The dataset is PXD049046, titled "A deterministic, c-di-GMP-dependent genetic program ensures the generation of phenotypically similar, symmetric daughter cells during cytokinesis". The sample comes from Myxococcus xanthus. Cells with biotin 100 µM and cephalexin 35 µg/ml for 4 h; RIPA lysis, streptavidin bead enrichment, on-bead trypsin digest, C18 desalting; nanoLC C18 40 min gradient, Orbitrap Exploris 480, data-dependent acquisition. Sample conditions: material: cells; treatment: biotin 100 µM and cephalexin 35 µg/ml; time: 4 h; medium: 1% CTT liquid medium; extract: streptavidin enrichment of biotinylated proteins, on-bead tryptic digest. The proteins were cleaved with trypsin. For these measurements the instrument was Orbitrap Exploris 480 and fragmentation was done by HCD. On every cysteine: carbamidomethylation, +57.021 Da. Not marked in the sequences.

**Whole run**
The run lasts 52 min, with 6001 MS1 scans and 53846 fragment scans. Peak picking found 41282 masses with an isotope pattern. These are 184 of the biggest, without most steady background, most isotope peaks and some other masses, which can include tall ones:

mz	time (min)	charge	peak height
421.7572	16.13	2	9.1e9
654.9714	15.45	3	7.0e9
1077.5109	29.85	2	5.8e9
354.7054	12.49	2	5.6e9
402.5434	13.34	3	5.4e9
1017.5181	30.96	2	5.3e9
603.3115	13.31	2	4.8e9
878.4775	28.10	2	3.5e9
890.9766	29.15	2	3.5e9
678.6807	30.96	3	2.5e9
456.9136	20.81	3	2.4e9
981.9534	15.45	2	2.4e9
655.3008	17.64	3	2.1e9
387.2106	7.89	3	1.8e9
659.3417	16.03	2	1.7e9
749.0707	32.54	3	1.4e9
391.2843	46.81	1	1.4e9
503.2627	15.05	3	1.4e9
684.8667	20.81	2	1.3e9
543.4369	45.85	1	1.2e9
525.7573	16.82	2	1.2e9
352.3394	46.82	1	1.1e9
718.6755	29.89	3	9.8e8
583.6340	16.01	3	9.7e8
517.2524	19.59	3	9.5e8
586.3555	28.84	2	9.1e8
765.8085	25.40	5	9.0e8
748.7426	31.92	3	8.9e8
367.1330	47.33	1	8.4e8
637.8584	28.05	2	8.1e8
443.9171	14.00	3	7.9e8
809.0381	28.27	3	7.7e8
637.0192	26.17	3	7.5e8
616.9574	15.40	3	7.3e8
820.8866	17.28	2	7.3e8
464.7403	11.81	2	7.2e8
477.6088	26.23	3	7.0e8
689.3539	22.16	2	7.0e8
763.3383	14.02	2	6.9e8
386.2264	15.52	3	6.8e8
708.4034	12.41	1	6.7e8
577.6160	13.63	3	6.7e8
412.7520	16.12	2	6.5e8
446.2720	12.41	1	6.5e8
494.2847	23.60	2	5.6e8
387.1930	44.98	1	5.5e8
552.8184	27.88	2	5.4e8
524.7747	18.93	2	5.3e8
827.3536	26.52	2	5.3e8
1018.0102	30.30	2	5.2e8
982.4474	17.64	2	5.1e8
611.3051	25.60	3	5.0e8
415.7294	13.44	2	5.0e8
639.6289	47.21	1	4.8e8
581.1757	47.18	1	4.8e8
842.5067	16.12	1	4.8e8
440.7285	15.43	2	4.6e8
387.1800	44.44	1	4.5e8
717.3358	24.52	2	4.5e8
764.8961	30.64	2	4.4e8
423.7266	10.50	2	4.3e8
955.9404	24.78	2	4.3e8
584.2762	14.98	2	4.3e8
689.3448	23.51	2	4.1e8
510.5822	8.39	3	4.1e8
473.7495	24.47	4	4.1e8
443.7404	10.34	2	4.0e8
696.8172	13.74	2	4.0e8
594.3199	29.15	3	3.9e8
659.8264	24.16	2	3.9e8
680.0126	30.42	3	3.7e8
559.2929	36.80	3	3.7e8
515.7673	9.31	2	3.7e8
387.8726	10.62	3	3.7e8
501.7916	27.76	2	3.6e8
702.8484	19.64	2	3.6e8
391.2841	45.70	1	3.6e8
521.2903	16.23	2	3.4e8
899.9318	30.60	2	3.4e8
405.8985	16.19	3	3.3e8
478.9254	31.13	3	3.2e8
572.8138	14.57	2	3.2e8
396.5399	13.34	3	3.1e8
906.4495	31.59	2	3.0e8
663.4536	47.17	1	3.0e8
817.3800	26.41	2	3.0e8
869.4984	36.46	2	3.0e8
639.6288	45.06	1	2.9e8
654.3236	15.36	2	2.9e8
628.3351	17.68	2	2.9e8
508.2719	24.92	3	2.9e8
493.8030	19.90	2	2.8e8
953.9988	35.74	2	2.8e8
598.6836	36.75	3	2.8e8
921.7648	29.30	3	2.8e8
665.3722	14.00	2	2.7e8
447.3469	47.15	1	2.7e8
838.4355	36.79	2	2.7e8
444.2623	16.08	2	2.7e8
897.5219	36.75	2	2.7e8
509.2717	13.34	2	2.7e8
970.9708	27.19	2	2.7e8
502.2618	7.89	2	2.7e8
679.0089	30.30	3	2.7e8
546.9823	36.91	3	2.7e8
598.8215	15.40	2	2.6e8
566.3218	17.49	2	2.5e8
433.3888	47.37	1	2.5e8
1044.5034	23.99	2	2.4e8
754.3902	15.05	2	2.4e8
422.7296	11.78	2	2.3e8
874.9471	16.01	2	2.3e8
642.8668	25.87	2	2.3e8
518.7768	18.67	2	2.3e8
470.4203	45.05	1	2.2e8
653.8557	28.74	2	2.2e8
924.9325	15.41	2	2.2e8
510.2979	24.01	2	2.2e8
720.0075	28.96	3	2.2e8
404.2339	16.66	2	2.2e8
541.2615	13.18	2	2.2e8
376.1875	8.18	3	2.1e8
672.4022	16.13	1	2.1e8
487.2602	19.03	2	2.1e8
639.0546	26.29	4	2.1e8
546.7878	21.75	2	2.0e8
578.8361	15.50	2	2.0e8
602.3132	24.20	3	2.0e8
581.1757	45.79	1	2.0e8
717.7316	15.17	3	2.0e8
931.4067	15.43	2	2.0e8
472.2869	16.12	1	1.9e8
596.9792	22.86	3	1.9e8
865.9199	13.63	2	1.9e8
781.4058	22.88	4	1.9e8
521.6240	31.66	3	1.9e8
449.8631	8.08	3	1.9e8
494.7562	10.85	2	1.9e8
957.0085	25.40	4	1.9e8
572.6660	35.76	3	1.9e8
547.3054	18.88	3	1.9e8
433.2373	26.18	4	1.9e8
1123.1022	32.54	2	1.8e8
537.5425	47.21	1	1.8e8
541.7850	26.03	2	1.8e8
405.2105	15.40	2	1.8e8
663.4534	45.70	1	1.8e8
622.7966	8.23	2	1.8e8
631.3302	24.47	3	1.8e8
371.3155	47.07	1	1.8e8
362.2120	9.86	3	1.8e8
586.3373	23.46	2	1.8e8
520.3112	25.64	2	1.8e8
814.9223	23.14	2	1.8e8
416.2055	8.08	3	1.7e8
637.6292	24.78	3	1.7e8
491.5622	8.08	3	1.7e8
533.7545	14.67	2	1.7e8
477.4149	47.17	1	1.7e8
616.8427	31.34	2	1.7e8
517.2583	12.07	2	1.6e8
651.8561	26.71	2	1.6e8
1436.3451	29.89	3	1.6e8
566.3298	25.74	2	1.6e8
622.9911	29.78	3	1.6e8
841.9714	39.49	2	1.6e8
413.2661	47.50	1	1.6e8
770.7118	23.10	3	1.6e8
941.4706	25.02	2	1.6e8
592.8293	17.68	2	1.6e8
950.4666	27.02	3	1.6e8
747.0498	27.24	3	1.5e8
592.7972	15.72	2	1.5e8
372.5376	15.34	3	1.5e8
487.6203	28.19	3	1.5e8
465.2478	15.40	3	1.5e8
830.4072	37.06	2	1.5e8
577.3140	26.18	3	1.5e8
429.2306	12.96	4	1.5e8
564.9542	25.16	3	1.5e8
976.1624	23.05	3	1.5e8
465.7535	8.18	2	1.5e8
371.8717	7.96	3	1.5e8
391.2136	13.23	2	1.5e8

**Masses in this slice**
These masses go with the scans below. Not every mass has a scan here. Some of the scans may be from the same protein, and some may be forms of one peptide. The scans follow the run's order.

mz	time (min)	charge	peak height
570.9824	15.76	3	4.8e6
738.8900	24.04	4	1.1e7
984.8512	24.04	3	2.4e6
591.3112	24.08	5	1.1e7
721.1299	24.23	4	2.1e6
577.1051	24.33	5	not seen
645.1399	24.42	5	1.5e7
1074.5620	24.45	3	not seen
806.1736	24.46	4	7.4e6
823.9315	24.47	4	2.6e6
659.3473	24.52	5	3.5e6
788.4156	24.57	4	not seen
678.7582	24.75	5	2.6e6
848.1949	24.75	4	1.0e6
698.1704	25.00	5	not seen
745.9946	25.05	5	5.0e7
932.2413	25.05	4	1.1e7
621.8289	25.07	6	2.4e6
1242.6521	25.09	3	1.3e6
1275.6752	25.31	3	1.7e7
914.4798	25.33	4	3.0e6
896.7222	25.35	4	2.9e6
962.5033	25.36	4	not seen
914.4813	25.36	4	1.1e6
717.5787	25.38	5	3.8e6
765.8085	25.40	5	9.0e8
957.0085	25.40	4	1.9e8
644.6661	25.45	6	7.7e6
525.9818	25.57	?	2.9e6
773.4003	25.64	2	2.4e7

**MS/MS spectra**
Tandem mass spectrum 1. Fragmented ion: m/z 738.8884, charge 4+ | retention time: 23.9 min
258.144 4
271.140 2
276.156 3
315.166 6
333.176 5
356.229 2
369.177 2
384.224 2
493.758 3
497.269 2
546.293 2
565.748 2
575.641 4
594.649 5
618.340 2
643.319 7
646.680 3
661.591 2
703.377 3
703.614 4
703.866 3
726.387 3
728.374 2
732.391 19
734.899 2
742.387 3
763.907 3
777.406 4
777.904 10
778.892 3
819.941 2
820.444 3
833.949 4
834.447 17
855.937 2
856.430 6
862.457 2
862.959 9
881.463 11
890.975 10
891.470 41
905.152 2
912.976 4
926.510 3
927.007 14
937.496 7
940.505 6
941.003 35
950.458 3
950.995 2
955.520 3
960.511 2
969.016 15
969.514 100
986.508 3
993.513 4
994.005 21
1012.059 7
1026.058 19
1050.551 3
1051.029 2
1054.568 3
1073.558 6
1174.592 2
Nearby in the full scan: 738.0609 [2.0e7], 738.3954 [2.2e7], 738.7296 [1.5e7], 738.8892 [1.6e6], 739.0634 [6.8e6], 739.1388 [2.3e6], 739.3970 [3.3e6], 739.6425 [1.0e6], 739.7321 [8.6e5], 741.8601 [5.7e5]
Assignment: AAPAPAAEKPVEKPGHQVTSPFVGTFYR
Match probability: 90%
From: Biotin carboxyl carrier protein of acetyl-CoA carboxylase (accB, Q1D0B8)
Assigned peaks: 493.76 y8(2+), 643.32 y5, 742.39 y6, 881.46 y24(3+), 905.15 y25(3+), 937.50 y26(3+), 940.51 b19(2+), 986.51 y8, 1174.59 y10

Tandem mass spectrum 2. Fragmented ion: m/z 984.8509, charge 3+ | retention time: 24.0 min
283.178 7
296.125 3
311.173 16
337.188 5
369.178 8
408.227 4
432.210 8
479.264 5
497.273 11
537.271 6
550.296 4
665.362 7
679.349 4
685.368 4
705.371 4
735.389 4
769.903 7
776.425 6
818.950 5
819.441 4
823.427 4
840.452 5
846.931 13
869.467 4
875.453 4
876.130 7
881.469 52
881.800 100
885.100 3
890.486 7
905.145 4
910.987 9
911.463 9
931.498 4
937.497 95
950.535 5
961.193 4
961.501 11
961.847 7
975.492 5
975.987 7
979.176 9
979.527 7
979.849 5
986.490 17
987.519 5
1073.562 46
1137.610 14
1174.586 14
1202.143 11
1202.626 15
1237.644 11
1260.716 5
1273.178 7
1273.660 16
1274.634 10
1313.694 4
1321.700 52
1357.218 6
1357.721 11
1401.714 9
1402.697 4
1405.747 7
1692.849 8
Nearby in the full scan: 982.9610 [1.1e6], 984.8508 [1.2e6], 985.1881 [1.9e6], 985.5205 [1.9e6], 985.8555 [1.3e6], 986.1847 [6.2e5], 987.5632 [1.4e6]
The same neutral mass as scan 1, in a different charge state and at about the same time. Shared peaks include that scan's y10, y25(3+) and y26(3+).
Assignment: AAPAPAAEKPVEKPGHQVTSPFVGTFYR
Match probability: 98%
From: Biotin carboxyl carrier protein of acetyl-CoA carboxylase (accB, Q1D0B8)
Assigned peaks: 283.18 a4, 311.17 b4, 337.19 internal APAP, 369.18 internal PAAE, 408.23 b5, 479.26 b6, 497.27 internal PAAEK, 537.27 y9(2+), 550.30 b7, 679.35 b8, 769.90 y13(2+), 776.43 b16(2+), 840.45 b17(2+), 846.93 y15(2+), 881.47 b18-17(2+), 905.15 y25(3+), 910.99 y16(2+), 931.50 b19-18(2+), 937.50 y26(3+), 975.49 y17(2+), 975.99 y17(2+)+i, 979.18 parent-17(3+), 1073.56 y9, 1137.61 y20(2+), 1174.59 y10, 1202.14 y21(2+), 1237.64 y22(2+), 1260.72 b13, 1273.18 y23(2+), 1273.66 y11, 1321.70 y24(2+), 1357.22 y25(2+), 1357.72 b14, 1401.71 y12, 1405.75 y26(2+), 1692.85 y15

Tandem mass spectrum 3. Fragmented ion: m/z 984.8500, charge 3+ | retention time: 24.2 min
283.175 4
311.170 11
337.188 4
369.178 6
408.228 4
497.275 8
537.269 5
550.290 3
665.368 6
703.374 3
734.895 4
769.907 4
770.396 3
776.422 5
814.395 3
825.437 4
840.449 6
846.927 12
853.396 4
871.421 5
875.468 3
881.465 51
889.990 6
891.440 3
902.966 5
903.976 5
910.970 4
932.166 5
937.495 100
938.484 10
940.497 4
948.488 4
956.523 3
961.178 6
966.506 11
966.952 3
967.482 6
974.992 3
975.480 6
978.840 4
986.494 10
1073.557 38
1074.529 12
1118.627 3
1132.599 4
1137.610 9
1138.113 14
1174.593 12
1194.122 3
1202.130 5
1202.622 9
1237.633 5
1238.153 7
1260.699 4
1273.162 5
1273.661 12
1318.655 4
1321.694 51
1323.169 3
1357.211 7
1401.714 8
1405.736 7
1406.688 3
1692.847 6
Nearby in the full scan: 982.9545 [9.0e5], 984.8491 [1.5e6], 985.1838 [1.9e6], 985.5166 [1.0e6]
Same precursor as scan 2 and at about the same time. Recurring here: scan 2's y20(2+), y21(2+), y22(2+), y23(2+), y24(2+), y25(2+), y26(2+) and y26(3+).
Assignment: AAPAPAAEKPVEKPGHQVTSPFVGTFYR
Match probability: 99%
From: Biotin carboxyl carrier protein of acetyl-CoA carboxylase (accB, Q1D0B8)
Assigned peaks: 283.18 a4, 311.17 b4, 337.19 internal APAP, 369.18 internal PAAE, 408.23 b5, 497.28 internal PAAEK, 537.27 y9(2+), 550.29 b7, 776.42 b16(2+), 840.45 b17(2+), 846.93 y15(2+), 881.47 b18-17(2+), 889.99 b18(2+), 910.97 y16(2+), 937.50 y26(3+), 940.50 b19(2+), 966.51 y17-18(2+), 975.48 y17(2+), 978.84 parent-18(3+), 986.49 y8, 1073.56 y9, 1132.60 b12, 1137.61 y20(2+), 1138.11 y20(2+)+i, 1174.59 y10, 1202.13 y21(2+), 1202.62 y21(2+)+i, 1237.63 y22(2+), 1260.70 b13, 1273.16 y23(2+), 1273.66 y11, 1321.69 y24(2+), 1357.21 y25(2+), 1401.71 y12, 1405.74 y26(2+), 1692.85 y15

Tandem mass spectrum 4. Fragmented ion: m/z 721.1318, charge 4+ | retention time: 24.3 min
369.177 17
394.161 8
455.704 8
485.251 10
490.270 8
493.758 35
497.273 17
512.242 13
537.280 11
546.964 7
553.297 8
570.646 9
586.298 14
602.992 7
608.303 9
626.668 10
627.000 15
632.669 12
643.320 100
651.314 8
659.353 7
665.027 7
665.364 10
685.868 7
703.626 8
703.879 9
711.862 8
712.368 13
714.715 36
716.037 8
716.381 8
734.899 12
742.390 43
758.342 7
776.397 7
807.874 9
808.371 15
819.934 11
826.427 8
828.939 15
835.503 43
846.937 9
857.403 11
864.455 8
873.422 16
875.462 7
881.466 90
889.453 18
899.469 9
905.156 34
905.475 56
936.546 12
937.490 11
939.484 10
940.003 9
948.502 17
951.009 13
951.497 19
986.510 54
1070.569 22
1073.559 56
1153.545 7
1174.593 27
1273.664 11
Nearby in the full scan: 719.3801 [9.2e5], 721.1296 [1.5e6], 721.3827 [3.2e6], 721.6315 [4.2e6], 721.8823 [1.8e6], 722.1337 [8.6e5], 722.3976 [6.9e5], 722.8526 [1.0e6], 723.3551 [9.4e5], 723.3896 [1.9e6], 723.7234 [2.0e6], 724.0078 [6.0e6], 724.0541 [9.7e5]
Against scan 1, the neutral mass is about 71.03 Da lighter. The peaks in common include scan 1's y5, y6, y8, y8(2+), y10, y24(3+), y25(3+) and y26(3+).
Assignment: APAPAAEKPVEKPGHQVTSPFVGTFYR
Match probability: 99%
From: Biotin carboxyl carrier protein of acetyl-CoA carboxylase (accB, Q1D0B8)
Assigned peaks: 369.18 internal PAAE, 485.25 y3, 493.76 y8(2+), 497.27 internal PAAEK, 537.28 y9(2+), 586.30 y4, 608.30 b7, 632.67 b19(3+), 643.32 y5, 665.03 b20(3+), 665.36 b20(3+)+i, 716.04 y19(3+), 742.39 y6, 846.94 y15(2+), 881.47 y24(3+), 889.45 y7, 905.16 y25(3+), 937.49 y26(3+), 939.48 b19-18(2+), 940.00 b19-17(2+), 948.50 b19(2+), 986.51 y8, 1070.57 b21(2+), 1073.56 y9, 1174.59 y10, 1273.66 y11

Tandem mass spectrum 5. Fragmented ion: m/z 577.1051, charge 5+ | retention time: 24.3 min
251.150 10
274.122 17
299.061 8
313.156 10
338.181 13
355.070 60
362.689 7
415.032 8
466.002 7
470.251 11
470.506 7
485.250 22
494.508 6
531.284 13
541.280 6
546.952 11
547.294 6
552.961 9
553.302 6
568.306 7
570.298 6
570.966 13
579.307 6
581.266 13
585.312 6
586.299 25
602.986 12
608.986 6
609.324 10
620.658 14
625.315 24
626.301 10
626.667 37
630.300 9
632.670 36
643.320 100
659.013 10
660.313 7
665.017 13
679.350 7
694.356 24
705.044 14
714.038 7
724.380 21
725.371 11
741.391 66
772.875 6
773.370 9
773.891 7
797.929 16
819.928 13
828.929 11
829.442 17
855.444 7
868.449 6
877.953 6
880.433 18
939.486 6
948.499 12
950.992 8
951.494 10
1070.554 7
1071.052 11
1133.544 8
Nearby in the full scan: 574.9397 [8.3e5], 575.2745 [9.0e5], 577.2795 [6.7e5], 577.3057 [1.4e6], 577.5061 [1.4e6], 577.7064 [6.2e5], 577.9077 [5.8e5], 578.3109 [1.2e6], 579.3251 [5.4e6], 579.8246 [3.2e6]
Same neutral mass as scan 4, in a different charge state and at about the same time. Recurring here: that scan's b19(2+), b19(3+), b20(3+), b21(2+), y3, y4 and y5.
Assignment: APAPAAEKPVEKPGHQVTSPFVGTFYR
Match probability: 90%
From: Biotin carboxyl carrier protein of acetyl-CoA carboxylase (accB, Q1D0B8)
Assigned peaks: 313.16 y5-18(2+), 338.18 y2, 362.69 y6-18(2+), 485.25 y3, 531.28 b11(2+), 586.30 y4, 625.32 y5-18, 632.67 b19(3+), 643.32 y5, 665.02 b20(3+), 714.04 b21(3+), 724.38 y6-18, 939.49 b19-18(2+), 948.50 b19(2+), 1070.55 b21(2+), 1071.05 b21(2+)+i

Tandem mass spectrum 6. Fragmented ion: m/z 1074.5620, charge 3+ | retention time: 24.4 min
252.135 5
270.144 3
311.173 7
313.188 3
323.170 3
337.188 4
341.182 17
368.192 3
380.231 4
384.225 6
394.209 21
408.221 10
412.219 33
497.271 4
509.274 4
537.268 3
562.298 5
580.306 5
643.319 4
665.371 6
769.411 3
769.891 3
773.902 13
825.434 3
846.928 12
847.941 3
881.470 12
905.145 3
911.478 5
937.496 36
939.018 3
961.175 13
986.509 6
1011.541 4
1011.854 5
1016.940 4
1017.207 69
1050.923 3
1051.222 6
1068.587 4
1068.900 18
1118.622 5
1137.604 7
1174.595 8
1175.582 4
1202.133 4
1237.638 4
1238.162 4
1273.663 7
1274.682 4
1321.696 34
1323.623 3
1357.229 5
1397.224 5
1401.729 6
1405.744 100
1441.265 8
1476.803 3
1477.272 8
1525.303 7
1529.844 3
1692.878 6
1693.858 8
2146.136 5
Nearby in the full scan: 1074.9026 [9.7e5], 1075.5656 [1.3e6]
Against scan 2, this peptide measures about 269.13 Da heavier. Shared peaks include that scan's y15, y15(2+), y20(2+), y21(2+), y22(2+), y24(2+), y25(2+) and y26(2+). Moved by the same mass: scan 2's b4 to 580.31 (b7 here), b13 to 1529.84 (b16 here).
Assignment: ATPAAPAPAAEKPVEKPGHQVTSPFVGTFYR
Match probability: 99%
From: Biotin carboxyl carrier protein of acetyl-CoA carboxylase (accB, Q1D0B8)
Assigned peaks: 252.14 b3-18, 270.14 b3, 311.17 internal AAPA, 313.19 a4, 323.17 b4-18, 337.19 internal PAAP, 341.18 b4, 384.23 a5, 394.21 b5-18, 408.22 internal PAAPA, 412.22 b5, 497.27 internal PAAEK, 509.27 b6, 537.27 y9(2+), 562.30 b7-18, 580.31 b7, 643.32 y5, 769.89 y13(2+), 846.93 y15(2+), 986.51 y8, 1017.21 y29(3+), 1068.90 parent-17(3+), 1137.60 y20(2+), 1174.60 y10, 1202.13 y21(2+), 1237.64 y22(2+), 1273.66 y11, 1321.70 y24(2+), 1357.23 y25(2+), 1397.22 y26-17(2+), 1401.73 b15, 1405.74 y26(2+), 1441.27 y27(2+), 1525.30 y29(2+), 1529.84 b16, 1692.88 y15, 2146.14 y19

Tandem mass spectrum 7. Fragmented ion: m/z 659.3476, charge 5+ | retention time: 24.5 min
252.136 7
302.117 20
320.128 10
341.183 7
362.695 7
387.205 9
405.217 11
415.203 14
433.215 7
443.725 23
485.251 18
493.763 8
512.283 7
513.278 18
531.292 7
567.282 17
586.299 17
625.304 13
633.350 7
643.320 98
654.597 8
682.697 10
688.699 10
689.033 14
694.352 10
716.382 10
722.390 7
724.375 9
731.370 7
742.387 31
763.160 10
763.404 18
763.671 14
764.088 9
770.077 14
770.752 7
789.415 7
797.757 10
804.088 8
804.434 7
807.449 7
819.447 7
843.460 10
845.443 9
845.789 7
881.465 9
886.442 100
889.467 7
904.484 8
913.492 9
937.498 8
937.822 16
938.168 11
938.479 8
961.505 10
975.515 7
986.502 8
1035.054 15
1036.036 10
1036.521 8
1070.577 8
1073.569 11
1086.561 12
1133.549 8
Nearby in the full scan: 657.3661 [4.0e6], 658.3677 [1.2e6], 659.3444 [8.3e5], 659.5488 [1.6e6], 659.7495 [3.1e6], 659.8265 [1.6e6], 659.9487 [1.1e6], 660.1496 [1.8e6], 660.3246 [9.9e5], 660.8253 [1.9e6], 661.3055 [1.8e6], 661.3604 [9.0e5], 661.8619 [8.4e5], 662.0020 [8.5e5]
Compared with scan 6, the neutral mass is about 71.04 Da heavier. Shared peaks include that scan's y5 and y8. Moved by the same mass: scan 6's b3 to 341.18 (b4 here).
Assignment: AATPAAPAPAAEKPVEKPGHQVTSPFVGTFYR
Match probability: 90%
From: Biotin carboxyl carrier protein of acetyl-CoA carboxylase (accB, Q1D0B8)
Assigned peaks: 341.18 b4, 362.70 y6-18(2+), 405.22 internal FVGT, 485.25 y3, 493.76 y8(2+), 586.30 y4, 625.30 y5-18, 643.32 y5, 724.38 y6-18, 742.39 y6, 819.45 b10, 881.47 y24(3+), 889.47 y7, 937.50 y26(3+), 975.52 y17(2+), 986.50 y8, 1073.57 y19(2+)

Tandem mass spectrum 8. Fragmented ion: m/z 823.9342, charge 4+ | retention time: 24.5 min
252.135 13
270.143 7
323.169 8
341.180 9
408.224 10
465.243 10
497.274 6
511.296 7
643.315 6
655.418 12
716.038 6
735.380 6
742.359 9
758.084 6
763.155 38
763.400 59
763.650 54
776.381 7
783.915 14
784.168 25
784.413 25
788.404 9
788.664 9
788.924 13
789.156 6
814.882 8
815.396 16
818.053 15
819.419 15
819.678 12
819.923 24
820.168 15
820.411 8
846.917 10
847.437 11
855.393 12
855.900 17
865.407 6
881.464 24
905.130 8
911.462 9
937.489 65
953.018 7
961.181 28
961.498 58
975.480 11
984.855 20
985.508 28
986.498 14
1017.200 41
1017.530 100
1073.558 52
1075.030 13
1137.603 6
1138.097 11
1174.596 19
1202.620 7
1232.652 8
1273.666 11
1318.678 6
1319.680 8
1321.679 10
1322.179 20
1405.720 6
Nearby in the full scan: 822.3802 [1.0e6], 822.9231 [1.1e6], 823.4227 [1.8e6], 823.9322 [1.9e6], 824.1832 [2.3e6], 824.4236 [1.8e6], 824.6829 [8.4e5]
The same neutral mass as scan 7, at another charge and at about the same time. Shared peaks include scan 7's b4, y5, y8, y24(3+) and y26(3+).
Assignment: AATPAAPAPAAEKPVEKPGHQVTSPFVGTFYR
Match probability: 99%
From: Biotin carboxyl carrier protein of acetyl-CoA carboxylase (accB, Q1D0B8)
Assigned peaks: 252.14 internal ATP-18, 270.14 internal ATP, 323.17 b4-18, 341.18 b4, 408.22 internal PAAPA, 465.24 b6-18, 643.32 y5, 716.04 y19(3+), 763.16 y29(4+), 763.40 y29(4+)+i, 763.65 y29(4+)+2i, 819.42 parent-18(4+), 819.68 parent-17(4+), 819.92 parent-17(4+)+i, 820.17 parent-17(4+)+2i, 846.92 y15(2+), 881.46 y24(3+), 905.13 y25(3+), 937.49 y26(3+), 961.18 y27(3+), 975.48 y17(2+), 984.86 y28(3+), 986.50 y8, 1017.20 y29(3+), 1017.53 y29(3+)+i, 1073.56 y9, 1137.60 y20(2+), 1138.10 y20(2+)+i, 1174.60 y10, 1202.62 b25(2+), 1273.67 y11, 1321.68 y24(2+), 1322.18 y24(2+)+i, 1405.72 y26(2+)

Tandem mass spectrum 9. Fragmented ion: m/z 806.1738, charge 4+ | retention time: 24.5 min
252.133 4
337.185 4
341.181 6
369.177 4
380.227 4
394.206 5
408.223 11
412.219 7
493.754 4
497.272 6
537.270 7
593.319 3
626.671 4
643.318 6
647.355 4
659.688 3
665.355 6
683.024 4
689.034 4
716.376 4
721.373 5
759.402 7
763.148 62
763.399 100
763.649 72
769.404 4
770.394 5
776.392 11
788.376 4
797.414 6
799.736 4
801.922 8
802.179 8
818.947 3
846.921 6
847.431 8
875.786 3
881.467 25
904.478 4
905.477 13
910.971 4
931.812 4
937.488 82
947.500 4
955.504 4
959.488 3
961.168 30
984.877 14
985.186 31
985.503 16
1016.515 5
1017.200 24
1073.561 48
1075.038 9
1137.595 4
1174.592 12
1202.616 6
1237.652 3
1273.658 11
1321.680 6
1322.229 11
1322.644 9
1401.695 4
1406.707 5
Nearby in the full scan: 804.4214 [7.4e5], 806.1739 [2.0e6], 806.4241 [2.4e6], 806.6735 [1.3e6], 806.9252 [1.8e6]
The same neutral mass as scan 6, at another charge and at about the same time. Recurring here: that scan's y9(2+), y10, y11, y15(2+), y20(2+), y22(2+), y24(2+) and y29(3+).
Assignment: ATPAAPAPAAEKPVEKPGHQVTSPFVGTFYR
Match probability: 90%
From: Biotin carboxyl carrier protein of acetyl-CoA carboxylase (accB, Q1D0B8)
Assigned peaks: 252.13 b3-18, 337.19 internal PAAP, 341.18 b4, 369.18 internal PAAE, 394.21 b5-18, 408.22 internal PAAPA, 412.22 b5, 493.75 y8(2+), 497.27 internal PAAEK, 537.27 y9(2+), 643.32 y5, 763.15 y29(4+), 763.40 y29(4+)+i, 763.65 y29(4+)+2i, 801.92 parent-17(4+), 802.18 parent-17(4+)+i, 846.92 y15(2+), 881.47 y24(3+), 910.97 b19(2+), 937.49 y26(3+), 961.17 y27(3+), 1016.52 b30(3+), 1017.20 y29(3+), 1073.56 y9, 1137.60 y20(2+), 1174.59 y10, 1237.65 y22(2+), 1273.66 y11, 1321.68 y24(2+), 1401.70 y12

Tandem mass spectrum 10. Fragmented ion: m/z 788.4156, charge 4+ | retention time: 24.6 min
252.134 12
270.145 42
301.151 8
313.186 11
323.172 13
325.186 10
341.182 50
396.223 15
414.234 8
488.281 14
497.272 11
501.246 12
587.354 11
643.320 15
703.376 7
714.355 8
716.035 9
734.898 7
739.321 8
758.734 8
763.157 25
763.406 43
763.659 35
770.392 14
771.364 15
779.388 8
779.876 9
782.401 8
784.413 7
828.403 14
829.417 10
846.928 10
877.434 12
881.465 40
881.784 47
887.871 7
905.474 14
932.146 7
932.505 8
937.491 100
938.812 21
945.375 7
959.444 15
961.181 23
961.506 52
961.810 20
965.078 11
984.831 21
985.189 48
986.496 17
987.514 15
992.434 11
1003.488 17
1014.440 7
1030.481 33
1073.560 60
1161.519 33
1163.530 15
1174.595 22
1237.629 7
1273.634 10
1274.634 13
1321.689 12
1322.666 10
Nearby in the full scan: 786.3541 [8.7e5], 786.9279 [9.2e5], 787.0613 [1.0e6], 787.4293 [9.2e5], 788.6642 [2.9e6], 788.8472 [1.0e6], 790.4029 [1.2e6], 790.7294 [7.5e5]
Compared with scan 6, this peptide measures about 71.03 Da lighter. The peaks in common include scan 6's y5, y8, y10, y15(2+), y22(2+) and y24(2+). Shifted by that mass: that scan's b4 to 270.15 (b3 here), b5 to 341.18 (b4 here).
Assignment: TPAAPAPAAEKPVEKPGHQVTSPFVGTFYR
Match probability: 90%
From: Biotin carboxyl carrier protein of acetyl-CoA carboxylase (accB, Q1D0B8)
Assigned peaks: 252.13 b3-18, 270.15 b3, 313.19 a4, 323.17 b4-18, 341.18 b4, 497.27 internal PAAEK, 643.32 y5, 716.04 y19(3+), 758.73 y20(3+), 763.16 y29(4+), 763.41 y29(4+)+i, 763.66 y29(4+)+2i, 846.93 y15(2+), 877.43 b10, 881.47 y24(3+), 937.49 y26(3+), 961.18 y27(3+), 984.83 y28(3+), 986.50 y8, 987.51 b11-18, 1073.56 y9, 1174.60 y10, 1237.63 y22(2+), 1273.63 y11, 1274.63 y11+i, 1321.69 y24(2+)

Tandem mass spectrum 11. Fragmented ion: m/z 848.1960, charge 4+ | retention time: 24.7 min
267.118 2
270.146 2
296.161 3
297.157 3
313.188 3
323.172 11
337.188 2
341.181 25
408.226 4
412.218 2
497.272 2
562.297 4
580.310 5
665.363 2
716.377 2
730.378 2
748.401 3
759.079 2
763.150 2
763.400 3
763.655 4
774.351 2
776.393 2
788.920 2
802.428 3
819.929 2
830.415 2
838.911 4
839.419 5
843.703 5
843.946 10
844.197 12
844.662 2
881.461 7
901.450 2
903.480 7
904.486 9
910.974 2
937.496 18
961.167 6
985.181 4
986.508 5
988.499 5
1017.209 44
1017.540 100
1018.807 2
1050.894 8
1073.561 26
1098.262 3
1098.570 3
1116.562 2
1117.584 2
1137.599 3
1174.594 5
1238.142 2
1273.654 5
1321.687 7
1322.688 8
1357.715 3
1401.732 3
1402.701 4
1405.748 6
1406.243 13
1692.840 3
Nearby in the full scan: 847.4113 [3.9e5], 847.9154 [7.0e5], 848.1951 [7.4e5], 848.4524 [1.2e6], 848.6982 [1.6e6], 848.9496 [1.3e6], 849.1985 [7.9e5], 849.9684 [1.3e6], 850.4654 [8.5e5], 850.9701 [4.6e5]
Relative to scan 8, the neutral mass is about 97.05 Da heavier. Shared peaks include that scan's y11, y20(2+), y24(2+), y24(3+), y26(2+), y26(3+), y27(3+) and y29(3+).
Assignment: PAATPAAPAPAAEKPVEKPGHQVTSPFVGTFYR
Match probability: 90%
From: Biotin carboxyl carrier protein of acetyl-CoA carboxylase (accB, Q1D0B8)
Assigned peaks: 270.15 internal ATP, 313.19 a4, 323.17 b4-18, 337.19 internal PAAP, 341.18 b4, 408.23 internal PAAPA, 412.22 internal EKPG, 497.27 internal PAAEK, 562.30 b7-18, 580.31 b7, 730.38 b9-18, 748.40 b9, 843.70 parent-18(4+), 843.95 parent-17(4+), 844.20 parent-17(4+)+i, 881.46 y24(3+), 910.97 y16(2+), 937.50 y26(3+), 961.17 y27(3+), 986.51 y8, 1017.21 y29(3+), 1017.54 y29(3+)+i, 1050.89 y30(3+), 1073.56 y9, 1098.26 y32(3+), 1098.57 b13-18, 1116.56 b13, 1137.60 y20(2+), 1174.59 y10, 1273.65 y11, 1321.69 y24(2+), 1401.73 y12, 1405.75 y26(2+), 1406.24 y26(2+)+i, 1692.84 y15

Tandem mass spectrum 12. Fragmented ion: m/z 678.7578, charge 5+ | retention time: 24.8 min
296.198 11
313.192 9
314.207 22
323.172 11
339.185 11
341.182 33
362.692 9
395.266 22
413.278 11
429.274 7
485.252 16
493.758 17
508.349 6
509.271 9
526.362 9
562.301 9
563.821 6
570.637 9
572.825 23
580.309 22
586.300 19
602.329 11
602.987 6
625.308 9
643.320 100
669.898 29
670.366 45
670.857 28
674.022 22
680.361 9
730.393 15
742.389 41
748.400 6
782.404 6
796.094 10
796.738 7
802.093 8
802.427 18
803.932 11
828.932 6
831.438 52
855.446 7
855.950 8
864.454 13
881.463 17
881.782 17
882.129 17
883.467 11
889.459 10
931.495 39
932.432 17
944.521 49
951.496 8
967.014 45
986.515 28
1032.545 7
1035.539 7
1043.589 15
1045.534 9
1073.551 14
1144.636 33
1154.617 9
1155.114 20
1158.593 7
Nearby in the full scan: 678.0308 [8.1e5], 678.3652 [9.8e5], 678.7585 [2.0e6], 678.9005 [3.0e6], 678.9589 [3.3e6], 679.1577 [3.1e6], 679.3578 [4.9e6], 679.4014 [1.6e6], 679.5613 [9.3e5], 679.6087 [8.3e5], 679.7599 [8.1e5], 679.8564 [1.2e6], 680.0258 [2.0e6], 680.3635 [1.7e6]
The same neutral mass as scan 11, at another charge and at about the same time. Recurring here: that scan's b4, b7, b9, y8, y9 and y24(3+).
Assignment: PAATPAAPAPAAEKPVEKPGHQVTSPFVGTFYR
Match probability: 90%
From: Biotin carboxyl carrier protein of acetyl-CoA carboxylase (accB, Q1D0B8)
Assigned peaks: 323.17 b4-18, 341.18 b4, 362.69 y6-18(2+), 485.25 y3, 493.76 y8(2+), 509.27 b6, 562.30 b7-18, 580.31 b7, 586.30 y4, 625.31 y5-18, 643.32 y5, 730.39 b9-18, 742.39 y6, 748.40 b9, 802.09 b25(3+), 802.43 b25(3+)+i, 881.46 y24(3+), 883.47 b27(3+), 889.46 y7, 986.52 y8, 1073.55 y9

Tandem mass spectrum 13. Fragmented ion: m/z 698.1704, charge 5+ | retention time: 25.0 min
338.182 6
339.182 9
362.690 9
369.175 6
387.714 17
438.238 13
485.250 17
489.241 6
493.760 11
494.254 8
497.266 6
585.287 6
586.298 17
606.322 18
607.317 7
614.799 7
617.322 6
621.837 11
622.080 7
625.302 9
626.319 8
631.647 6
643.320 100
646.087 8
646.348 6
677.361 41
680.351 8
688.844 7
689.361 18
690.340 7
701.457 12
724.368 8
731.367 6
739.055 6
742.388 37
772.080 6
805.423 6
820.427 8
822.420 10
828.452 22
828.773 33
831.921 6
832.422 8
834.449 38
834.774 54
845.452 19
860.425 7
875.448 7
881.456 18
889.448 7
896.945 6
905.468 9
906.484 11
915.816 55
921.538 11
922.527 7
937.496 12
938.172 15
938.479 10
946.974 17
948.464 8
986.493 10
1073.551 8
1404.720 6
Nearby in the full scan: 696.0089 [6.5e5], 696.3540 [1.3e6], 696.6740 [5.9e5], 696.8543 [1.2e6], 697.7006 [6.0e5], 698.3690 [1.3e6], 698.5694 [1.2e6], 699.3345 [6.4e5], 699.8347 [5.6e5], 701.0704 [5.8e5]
Relative to scan 11, the neutral mass is about 97.06 Da heavier. Recurring here: that scan's y8, y9, y24(3+) and y26(3+). Shifted by that mass: that scan's b4 to 438.24 (b5 here), b7 to 677.36 (b8 here), b9 to 845.45 (b10 here).
Assignment: PPAATPAAPAPAAEKPVEKPGHQVTSPFVGTFYR
Match probability: 90%
From: Biotin carboxyl carrier protein of acetyl-CoA carboxylase (accB, Q1D0B8)
Assigned peaks: 338.18 y2, 362.69 y6-18(2+), 369.18 internal PAAE, 438.24 b5, 485.25 y3, 493.76 y8(2+), 586.30 y4, 606.32 b7, 625.30 y5-18, 643.32 y5, 677.36 b8, 724.37 y6-18, 742.39 y6, 805.42 b25(3+), 834.45 b26(3+), 845.45 b10, 881.46 y24(3+), 889.45 y7, 915.82 b28(3+), 937.50 y26(3+), 986.49 y8, 1073.55 y9

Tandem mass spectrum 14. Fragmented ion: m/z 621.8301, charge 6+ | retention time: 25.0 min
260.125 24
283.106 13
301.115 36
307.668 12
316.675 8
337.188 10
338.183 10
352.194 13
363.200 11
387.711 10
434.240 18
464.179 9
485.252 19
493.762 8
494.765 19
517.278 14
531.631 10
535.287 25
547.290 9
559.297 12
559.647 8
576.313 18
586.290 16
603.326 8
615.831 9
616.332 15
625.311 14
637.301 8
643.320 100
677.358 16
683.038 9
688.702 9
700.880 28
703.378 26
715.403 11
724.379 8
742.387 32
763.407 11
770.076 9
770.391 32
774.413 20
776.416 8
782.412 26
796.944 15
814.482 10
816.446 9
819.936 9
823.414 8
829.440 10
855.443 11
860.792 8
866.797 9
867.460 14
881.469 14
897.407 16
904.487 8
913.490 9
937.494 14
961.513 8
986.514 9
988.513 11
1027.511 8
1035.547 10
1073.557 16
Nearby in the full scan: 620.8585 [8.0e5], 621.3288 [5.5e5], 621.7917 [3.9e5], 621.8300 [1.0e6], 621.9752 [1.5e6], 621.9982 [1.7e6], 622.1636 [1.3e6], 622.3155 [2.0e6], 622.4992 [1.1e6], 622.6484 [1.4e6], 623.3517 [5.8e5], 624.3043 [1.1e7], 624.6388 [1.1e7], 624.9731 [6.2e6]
Against scan 13, this peptide measures about 239.12 Da heavier. Recurring here: scan 13's y4, y5, y6, y8, y8(2+), y9, y24(3+) and y26(3+). Moved by the same mass: scan 13's b5 to 677.36 (b8 here).
Assignment: AAPPPAATPAAPAPAAEKPVEKPGHQVTSPFVGTFYR
Match probability: 90%
From: Biotin carboxyl carrier protein of acetyl-CoA carboxylase (accB, Q1D0B8)
Assigned peaks: 337.19 b4, 338.18 y2, 363.20 internal APPP, 434.24 b5, 485.25 y3, 493.76 y8(2+), 535.29 internal PPPAAT, 576.31 b7, 586.29 y4, 625.31 y5-18, 643.32 y5, 677.36 b8, 724.38 y6-18, 742.39 y6, 774.41 b9, 782.41 b18-17(2+), 881.47 y24(3+), 937.49 y26(3+), 986.51 y8, 1073.56 y9

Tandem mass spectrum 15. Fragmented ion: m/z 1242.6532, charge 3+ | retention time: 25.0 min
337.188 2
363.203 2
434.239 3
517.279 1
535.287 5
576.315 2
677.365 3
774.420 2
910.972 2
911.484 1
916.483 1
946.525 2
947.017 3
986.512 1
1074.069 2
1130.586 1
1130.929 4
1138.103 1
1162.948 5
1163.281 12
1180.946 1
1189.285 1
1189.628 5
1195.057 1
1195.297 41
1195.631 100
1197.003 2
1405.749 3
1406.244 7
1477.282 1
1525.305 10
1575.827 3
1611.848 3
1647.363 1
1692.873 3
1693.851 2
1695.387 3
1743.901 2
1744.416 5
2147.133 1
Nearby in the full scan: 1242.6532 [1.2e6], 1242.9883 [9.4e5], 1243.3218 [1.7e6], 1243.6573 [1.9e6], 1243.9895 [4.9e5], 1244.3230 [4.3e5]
The same neutral mass as scan 14, in a different charge state and at about the same time. Shared peaks include scan 14's b4, b5, b7, b8, b9 and y8.
Assignment: AAPPPAATPAAPAPAAEKPVEKPGHQVTSPFVGTFYR
Match probability: 90%
From: Biotin carboxyl carrier protein of acetyl-CoA carboxylase (accB, Q1D0B8)
Assigned peaks: 337.19 b4, 434.24 b5, 576.32 b7, 677.37 b8, 774.42 b9, 910.97 y16(2+), 916.48 b11, 986.51 y8, 1162.95 y34(3+), 1163.28 y34(3+)+i, 1195.30 y35(3+), 1195.63 y35(3+)+i, 1405.75 y26(2+), 1406.24 y26(2+)+i, 1525.31 y29(2+), 1575.83 y30(2+), 1692.87 y15, 1695.39 y33(2+), 1743.90 y34(2+), 1744.42 y34(2+)+i

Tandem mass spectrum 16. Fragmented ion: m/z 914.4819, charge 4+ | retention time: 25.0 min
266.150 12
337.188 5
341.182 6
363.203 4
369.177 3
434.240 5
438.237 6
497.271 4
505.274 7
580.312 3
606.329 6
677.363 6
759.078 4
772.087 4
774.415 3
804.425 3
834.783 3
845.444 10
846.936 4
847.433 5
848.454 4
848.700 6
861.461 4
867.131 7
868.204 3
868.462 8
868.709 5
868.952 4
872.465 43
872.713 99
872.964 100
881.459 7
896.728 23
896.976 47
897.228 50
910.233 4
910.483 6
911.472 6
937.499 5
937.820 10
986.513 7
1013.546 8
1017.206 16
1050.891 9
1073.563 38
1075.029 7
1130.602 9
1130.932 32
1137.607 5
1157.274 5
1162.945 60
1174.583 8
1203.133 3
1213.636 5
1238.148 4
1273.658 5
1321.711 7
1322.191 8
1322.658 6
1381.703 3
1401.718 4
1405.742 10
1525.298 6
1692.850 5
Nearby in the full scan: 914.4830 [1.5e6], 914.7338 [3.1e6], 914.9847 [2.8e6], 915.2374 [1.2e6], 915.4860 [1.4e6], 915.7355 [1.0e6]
Relative to scan 14, this peptide measures about 71.04 Da lighter. Recurring here: scan 14's y8, y9, y24(3+) and y26(3+). Moved by the same mass: scan 14's b4 to 266.15 (b3 here), b5 to 363.20 (b4 here), b7 to 505.27 (b6 here), b8 to 606.33 (b7 here).
Assignment: APPPAATPAAPAPAAEKPVEKPGHQVTSPFVGTFYR
Match probability: 90%
From: Biotin carboxyl carrier protein of acetyl-CoA carboxylase (accB, Q1D0B8)
Assigned peaks: 266.15 b3, 337.19 internal PPAA, 341.18 internal PAAT, 363.20 b4, 369.18 internal PAAE, 434.24 b5, 438.24 internal PPAAT, 497.27 internal PAAEK, 505.27 b6, 606.33 b7, 774.42 b9, 845.44 b10, 846.94 y15(2+), 847.43 y15(2+)+i, 861.46 b27(3+), 872.47 y34(4+), 872.71 y34(4+)+i, 872.96 y34(4+)+2i, 881.46 y24(3+), 896.73 y35(4+), 896.98 y35(4+)+i, 897.23 y35(4+)+2i, 910.23 parent-17(4+), 910.48 parent-17(4+)+i, 937.50 y26(3+), 986.51 y8, 1013.55 b12, 1017.21 y29(3+), 1050.89 y30(3+), 1073.56 y9, 1130.60 y33(3+), 1130.93 y33(3+)+i, 1137.61 y20(2+), 1162.95 y34(3+), 1174.58 y10, 1273.66 y11, 1321.71 y24(2+), 1381.70 b16, 1401.72 y12, 1405.74 y26(2+), 1525.30 y29(2+), 1692.85 y15

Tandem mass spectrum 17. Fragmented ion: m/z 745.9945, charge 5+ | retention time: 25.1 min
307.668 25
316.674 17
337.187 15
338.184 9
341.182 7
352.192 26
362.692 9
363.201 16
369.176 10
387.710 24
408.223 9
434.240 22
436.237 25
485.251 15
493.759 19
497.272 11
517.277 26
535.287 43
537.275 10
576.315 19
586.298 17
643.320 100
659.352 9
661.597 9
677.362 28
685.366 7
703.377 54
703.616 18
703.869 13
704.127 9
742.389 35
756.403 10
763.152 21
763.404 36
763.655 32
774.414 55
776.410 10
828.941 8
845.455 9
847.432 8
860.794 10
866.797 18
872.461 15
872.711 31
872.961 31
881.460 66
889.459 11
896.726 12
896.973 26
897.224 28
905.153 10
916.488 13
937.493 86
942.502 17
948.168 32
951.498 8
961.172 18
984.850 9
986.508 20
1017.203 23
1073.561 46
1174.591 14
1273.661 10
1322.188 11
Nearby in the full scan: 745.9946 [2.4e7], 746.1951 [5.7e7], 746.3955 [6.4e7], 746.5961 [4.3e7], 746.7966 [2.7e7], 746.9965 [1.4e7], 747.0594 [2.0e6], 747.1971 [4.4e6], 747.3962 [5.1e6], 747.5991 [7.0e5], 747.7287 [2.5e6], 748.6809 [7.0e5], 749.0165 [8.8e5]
Same neutral mass as scan 14, in a different charge state and at about the same time. The peaks in common include that scan's y3, y4, y5, y6, y8, y8(2+), y24(3+) and y26(3+).
Assignment: AAPPPAATPAAPAPAAEKPVEKPGHQVTSPFVGTFYR
Match probability: 99%
From: Biotin carboxyl carrier protein of acetyl-CoA carboxylase (accB, Q1D0B8)
Assigned peaks: 337.19 b4, 338.18 y2, 341.18 internal PAAT, 362.69 y6-18(2+), 363.20 internal APPP, 369.18 internal PAAE, 408.22 internal PAAPA, 434.24 b5, 485.25 y3, 493.76 y8(2+), 497.27 internal PAAEK, 535.29 internal PPPAAT, 537.28 y9(2+), 576.32 b7, 586.30 y4, 643.32 y5, 659.35 b8-18, 677.36 b8, 742.39 y6, 756.40 b9-18, 774.41 b9, 845.46 b10, 881.46 y24(3+), 889.46 y7, 916.49 b11, 937.49 y26(3+), 961.17 y27(3+), 984.85 y28(3+), 986.51 y8, 1017.20 y29(3+), 1174.59 y10, 1273.66 y11

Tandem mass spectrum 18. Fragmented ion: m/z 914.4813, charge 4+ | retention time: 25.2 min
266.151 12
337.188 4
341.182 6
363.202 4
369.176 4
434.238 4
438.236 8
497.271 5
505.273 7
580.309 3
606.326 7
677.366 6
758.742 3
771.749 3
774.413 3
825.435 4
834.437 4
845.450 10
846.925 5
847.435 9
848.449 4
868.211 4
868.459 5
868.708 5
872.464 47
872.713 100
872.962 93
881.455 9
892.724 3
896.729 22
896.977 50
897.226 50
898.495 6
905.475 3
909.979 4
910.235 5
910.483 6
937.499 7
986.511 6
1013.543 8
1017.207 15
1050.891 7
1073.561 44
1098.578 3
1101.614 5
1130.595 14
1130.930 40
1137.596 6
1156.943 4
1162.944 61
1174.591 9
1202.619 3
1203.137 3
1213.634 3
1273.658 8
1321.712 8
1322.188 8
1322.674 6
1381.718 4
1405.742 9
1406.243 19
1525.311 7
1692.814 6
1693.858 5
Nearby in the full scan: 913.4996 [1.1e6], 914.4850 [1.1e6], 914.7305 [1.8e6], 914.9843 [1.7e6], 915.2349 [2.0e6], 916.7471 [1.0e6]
The same precursor as scan 16 and at about the same time. The peaks in common include that scan's y26(3+), y29(2+), y29(3+), y30(3+), y33(3+), y34(3+), y34(4+) and y35(4+).
Assignment: APPPAATPAAPAPAAEKPVEKPGHQVTSPFVGTFYR
Match probability: 90%
From: Biotin carboxyl carrier protein of acetyl-CoA carboxylase (accB, Q1D0B8)
Assigned peaks: 266.15 b3, 337.19 internal PPAA, 341.18 internal PAAT, 363.20 b4, 369.18 internal PAAE, 434.24 b5, 438.24 internal PPAAT, 497.27 internal PAAEK, 505.27 b6, 606.33 b7, 758.74 y20(3+), 774.41 b9, 825.44 y22(3+), 845.45 b10, 846.93 y15(2+), 872.46 y34(4+), 872.71 y34(4+)+i, 872.96 y34(4+)+2i, 881.46 y24(3+), 896.73 y35(4+), 896.98 y35(4+)+i, 897.23 y35(4+)+2i, 909.98 parent-18(4+), 910.24 parent-17(4+), 910.48 parent-17(4+)+i, 937.50 y26(3+), 986.51 y8, 1013.54 b12, 1017.21 y29(3+), 1050.89 y30(3+), 1073.56 y9, 1130.60 y33(3+), 1130.93 y33(3+)+i, 1137.60 y20(2+), 1162.94 y34(3+), 1174.59 y10, 1273.66 y11, 1321.71 y24(2+), 1381.72 b16, 1405.74 y26(2+), 1406.24 y26(2+)+i, 1525.31 y29(2+)

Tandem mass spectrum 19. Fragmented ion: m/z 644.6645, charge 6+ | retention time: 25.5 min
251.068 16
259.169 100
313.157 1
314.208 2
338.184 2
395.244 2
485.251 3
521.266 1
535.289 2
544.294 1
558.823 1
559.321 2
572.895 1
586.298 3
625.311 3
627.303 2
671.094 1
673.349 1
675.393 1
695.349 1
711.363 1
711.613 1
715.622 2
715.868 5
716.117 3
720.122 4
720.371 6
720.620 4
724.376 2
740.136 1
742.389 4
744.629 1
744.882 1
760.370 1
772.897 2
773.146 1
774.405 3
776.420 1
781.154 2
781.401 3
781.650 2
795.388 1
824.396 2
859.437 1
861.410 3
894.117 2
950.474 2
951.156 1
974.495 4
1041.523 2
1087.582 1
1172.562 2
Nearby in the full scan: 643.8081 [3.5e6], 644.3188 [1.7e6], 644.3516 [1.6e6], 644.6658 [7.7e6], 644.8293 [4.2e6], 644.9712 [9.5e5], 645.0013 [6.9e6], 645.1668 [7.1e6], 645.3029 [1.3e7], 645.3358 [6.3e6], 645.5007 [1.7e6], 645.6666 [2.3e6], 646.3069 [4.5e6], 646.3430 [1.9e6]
Assignment: VAAPPPAATPAAPAPAAEKPVEKPGHQVTSPFVGTFYR, carrying a calcium ion in place of two protons (+37.947 Da) at an undetermined site
Match probability: 40%
Competing matches: anything else (confidence 60%)
From: Biotin carboxyl carrier protein of acetyl-CoA carboxylase (accB, Q1D0B8), if the peptide is right
Assigned peaks: 313.16 y5-18(2+), 338.18 y2, 485.25 y3, 586.30 y4, 625.31 y5-18, 675.39 b8, 724.38 b23(3+), 742.39 y6, 776.42 b9, 859.44 b19(2+), 894.12 y24(3+)

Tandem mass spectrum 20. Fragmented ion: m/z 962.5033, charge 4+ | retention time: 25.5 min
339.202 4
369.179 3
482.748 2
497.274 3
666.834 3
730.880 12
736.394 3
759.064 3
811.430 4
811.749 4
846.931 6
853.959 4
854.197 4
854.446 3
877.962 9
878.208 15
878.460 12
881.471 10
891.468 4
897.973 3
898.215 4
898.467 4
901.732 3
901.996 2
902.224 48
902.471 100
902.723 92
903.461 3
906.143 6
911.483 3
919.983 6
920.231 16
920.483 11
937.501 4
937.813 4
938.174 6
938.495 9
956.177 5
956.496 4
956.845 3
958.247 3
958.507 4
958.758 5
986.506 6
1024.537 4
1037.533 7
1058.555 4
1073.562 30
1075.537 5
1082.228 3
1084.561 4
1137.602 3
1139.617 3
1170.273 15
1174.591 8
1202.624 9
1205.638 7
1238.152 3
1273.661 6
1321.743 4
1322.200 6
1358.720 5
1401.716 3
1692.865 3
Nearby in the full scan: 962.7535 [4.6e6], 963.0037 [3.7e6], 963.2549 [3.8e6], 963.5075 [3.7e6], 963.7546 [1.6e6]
Assignment: no peptide assigned

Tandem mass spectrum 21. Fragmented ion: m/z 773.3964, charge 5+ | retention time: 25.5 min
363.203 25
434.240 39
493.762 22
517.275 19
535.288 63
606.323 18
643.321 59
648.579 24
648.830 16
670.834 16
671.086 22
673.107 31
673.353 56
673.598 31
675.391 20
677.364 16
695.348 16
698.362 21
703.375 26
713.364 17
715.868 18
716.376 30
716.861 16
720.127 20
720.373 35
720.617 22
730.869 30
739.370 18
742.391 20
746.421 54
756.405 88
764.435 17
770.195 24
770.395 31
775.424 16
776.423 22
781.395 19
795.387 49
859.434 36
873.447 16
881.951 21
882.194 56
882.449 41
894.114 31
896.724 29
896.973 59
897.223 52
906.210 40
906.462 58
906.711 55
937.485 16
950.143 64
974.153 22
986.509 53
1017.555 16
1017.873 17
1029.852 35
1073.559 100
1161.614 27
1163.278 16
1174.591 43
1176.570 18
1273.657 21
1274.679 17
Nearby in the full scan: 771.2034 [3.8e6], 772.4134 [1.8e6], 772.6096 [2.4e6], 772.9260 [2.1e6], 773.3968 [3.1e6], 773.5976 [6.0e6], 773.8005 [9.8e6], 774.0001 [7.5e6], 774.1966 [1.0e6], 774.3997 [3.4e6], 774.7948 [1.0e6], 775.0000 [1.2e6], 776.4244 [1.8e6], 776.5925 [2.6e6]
Assignment: VAAPPPAATPAAPAPAAEKPVEKPGHQVTSPFVGTFYR with a calcium ion in place of two protons (+37.947 Da); the site is not settled
Match probability: 40%
Competing matches: anything else (confidence 60%)
From: Biotin carboxyl carrier protein of acetyl-CoA carboxylase (accB, Q1D0B8), if the peptide is right
Assigned peaks: 363.20 internal APPP, 434.24 internal PPPAA, 493.76 y8(2+), 535.29 internal PPPAAT, 643.32 y5, 742.39 y6, 859.43 b19(2+), 894.11 y24(3+), 950.14 y26(3+), 986.51 y8, 1029.85 y29(3+), 1174.59 y10, 1273.66 y11

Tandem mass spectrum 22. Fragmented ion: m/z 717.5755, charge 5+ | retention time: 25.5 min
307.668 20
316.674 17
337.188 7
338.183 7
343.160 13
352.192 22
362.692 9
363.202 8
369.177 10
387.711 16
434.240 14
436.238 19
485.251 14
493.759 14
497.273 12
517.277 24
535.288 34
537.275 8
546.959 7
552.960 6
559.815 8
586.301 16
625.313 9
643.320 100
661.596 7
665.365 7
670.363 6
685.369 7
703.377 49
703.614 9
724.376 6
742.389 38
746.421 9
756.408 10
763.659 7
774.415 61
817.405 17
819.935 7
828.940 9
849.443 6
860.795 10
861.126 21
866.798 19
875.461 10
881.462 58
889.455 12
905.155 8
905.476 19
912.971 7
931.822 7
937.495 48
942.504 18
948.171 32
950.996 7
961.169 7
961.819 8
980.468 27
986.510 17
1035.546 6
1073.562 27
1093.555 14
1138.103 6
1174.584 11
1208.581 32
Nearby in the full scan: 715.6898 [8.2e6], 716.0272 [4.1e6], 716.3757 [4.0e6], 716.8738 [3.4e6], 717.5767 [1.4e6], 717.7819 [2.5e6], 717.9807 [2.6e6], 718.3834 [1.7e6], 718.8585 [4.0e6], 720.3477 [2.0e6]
Relative to scan 18, this peptide measures about 71.05 Da lighter. Recurring here: scan 18's y8, y10, y24(3+) and y26(3+). Moved by the same mass: that scan's b12 to 942.50 (b11 here).
Assignment: PPPAATPAAPAPAAEKPVEKPGHQVTSPFVGTFYR
Match probability: 90%
From: Biotin carboxyl carrier protein of acetyl-CoA carboxylase (accB, Q1D0B8)
Assigned peaks: 337.19 internal PPAA, 338.18 y2, 362.69 y6-18(2+), 363.20 b4, 369.18 internal PAAE, 434.24 b5, 485.25 y3, 493.76 y8(2+), 497.27 internal PAAEK, 517.28 b6-18, 535.29 b6, 537.28 y9(2+), 586.30 y4, 625.31 y5-18, 643.32 y5, 685.37 b8-18, 703.38 b8, 724.38 y6-18, 742.39 y6, 746.42 a9, 756.41 b9-18, 774.42 b9, 866.80 b27(3+), 881.46 y24(3+), 889.46 y7, 937.50 y26(3+), 942.50 b11, 948.17 b29(3+), 961.17 y27(3+), 986.51 y8, 1174.58 y10

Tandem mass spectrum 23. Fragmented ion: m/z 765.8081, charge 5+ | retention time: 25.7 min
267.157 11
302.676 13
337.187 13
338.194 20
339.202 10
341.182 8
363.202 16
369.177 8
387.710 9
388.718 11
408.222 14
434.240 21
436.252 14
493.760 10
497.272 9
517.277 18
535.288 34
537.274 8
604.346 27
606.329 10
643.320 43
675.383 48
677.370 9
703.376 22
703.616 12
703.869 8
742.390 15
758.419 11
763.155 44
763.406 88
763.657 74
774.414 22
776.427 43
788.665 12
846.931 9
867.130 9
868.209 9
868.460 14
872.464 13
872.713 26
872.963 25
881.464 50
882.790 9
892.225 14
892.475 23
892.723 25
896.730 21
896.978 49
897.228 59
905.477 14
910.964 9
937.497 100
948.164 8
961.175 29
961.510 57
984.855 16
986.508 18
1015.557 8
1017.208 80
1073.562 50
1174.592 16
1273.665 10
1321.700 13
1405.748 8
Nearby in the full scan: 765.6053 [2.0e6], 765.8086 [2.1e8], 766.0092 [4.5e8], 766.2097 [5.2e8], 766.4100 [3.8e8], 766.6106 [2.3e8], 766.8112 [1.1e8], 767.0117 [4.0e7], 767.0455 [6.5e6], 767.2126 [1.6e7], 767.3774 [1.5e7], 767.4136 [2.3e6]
Against scan 15, this peptide measures about 99.07 Da heavier. Recurring here: scan 15's y8, y16(2+) and y26(2+). Shifted by that mass: scan 15's b4 to 436.25 (b5 here), b7 to 675.38 (b8 here), b8 to 776.43 (b9 here), b11 to 1015.56 (b12 here).
Assignment: VAAPPPAATPAAPAPAAEKPVEKPGHQVTSPFVGTFYR
Match probability: 90%
From: Biotin carboxyl carrier protein of acetyl-CoA carboxylase (accB, Q1D0B8)
Assigned peaks: 337.19 internal AAPP, 339.20 b4, 341.18 internal PAAT, 363.20 internal APPP, 369.18 internal PAAE, 408.22 internal PAAPA, 434.24 internal PPPAA, 436.25 b5, 493.76 y8(2+), 497.27 internal PAAEK, 535.29 internal PPPAAT, 537.27 y9(2+), 604.35 b7, 643.32 y5, 675.38 b8, 742.39 y6, 758.42 b9-18, 776.43 b9, 846.93 y15(2+), 881.46 y24(3+), 910.96 y16(2+), 937.50 y26(3+), 961.18 y27(3+), 961.51 y27(3+)+i, 984.86 y28(3+), 986.51 y8, 1015.56 b12, 1017.21 y29(3+), 1174.59 y10, 1273.67 y11, 1321.70 y24(2+), 1405.75 y26(2+)

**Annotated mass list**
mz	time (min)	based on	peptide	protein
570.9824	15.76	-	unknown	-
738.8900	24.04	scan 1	AAPAPAAEKPVEKPGHQVTSPFVGTFYR	accB
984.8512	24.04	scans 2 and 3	AAPAPAAEKPVEKPGHQVTSPFVGTFYR	accB
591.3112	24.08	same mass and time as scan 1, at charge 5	AAPAPAAEKPVEKPGHQVTSPFVGTFYR	accB
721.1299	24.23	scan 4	APAPAAEKPVEKPGHQVTSPFVGTFYR	accB
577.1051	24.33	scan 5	APAPAAEKPVEKPGHQVTSPFVGTFYR	accB
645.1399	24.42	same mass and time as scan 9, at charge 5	ATPAAPAPAAEKPVEKPGHQVTSPFVGTFYR	accB
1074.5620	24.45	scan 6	ATPAAPAPAAEKPVEKPGHQVTSPFVGTFYR	accB
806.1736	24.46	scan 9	ATPAAPAPAAEKPVEKPGHQVTSPFVGTFYR	accB
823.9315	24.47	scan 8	AATPAAPAPAAEKPVEKPGHQVTSPFVGTFYR	accB
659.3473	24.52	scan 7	AATPAAPAPAAEKPVEKPGHQVTSPFVGTFYR	accB
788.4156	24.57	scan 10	TPAAPAPAAEKPVEKPGHQVTSPFVGTFYR	accB
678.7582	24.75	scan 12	PAATPAAPAPAAEKPVEKPGHQVTSPFVGTFYR	accB
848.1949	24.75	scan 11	PAATPAAPAPAAEKPVEKPGHQVTSPFVGTFYR	accB
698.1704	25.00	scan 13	PPAATPAAPAPAAEKPVEKPGHQVTSPFVGTFYR	accB
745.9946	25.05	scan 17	AAPPPAATPAAPAPAAEKPVEKPGHQVTSPFVGTFYR	accB
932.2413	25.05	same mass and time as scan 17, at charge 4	AAPPPAATPAAPAPAAEKPVEKPGHQVTSPFVGTFYR	accB
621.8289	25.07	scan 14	AAPPPAATPAAPAPAAEKPVEKPGHQVTSPFVGTFYR	accB
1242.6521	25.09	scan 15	AAPPPAATPAAPAPAAEKPVEKPGHQVTSPFVGTFYR	accB
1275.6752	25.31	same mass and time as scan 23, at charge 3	VAAPPPAATPAAPAPAAEKPVEKPGHQVTSPFVGTFYR	accB
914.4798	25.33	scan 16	APPPAATPAAPAPAAEKPVEKPGHQVTSPFVGTFYR	accB
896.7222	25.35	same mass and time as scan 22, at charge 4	PPPAATPAAPAPAAEKPVEKPGHQVTSPFVGTFYR	accB
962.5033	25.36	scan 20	unknown	-
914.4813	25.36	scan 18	APPPAATPAAPAPAAEKPVEKPGHQVTSPFVGTFYR	accB
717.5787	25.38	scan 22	PPPAATPAAPAPAAEKPVEKPGHQVTSPFVGTFYR	accB
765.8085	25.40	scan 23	VAAPPPAATPAAPAPAAEKPVEKPGHQVTSPFVGTFYR	accB
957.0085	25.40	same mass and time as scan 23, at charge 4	VAAPPPAATPAAPAPAAEKPVEKPGHQVTSPFVGTFYR	accB
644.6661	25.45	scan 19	VAAPPPAATPAAPAPAAEKPVEKPGHQVTSPFVGTFYR with a calcium ion in place of two protons (+37.947 Da) (unlocalised) (only a guess)	accB, if the peptide is right
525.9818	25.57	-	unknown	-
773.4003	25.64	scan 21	VAAPPPAATPAAPAPAAEKPVEKPGHQVTSPFVGTFYR with a calcium ion in place of two protons (+37.947 Da) (unlocalised) (only a guess)	accB, if the peptide is right

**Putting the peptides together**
- Scans 1, 2, 3, 4, 5, 6, 7, 8, 9, 10, 11, 12, 13, 14, 15, 16, 17, 18, 22 and 23: 11 peptides of Biotin carboxyl carrier protein of acetyl-CoA carboxylase (accB, Q1D0B8). These scans cover residues 97-134 of its 199 residues. Scans 19 and 21 may belong here too.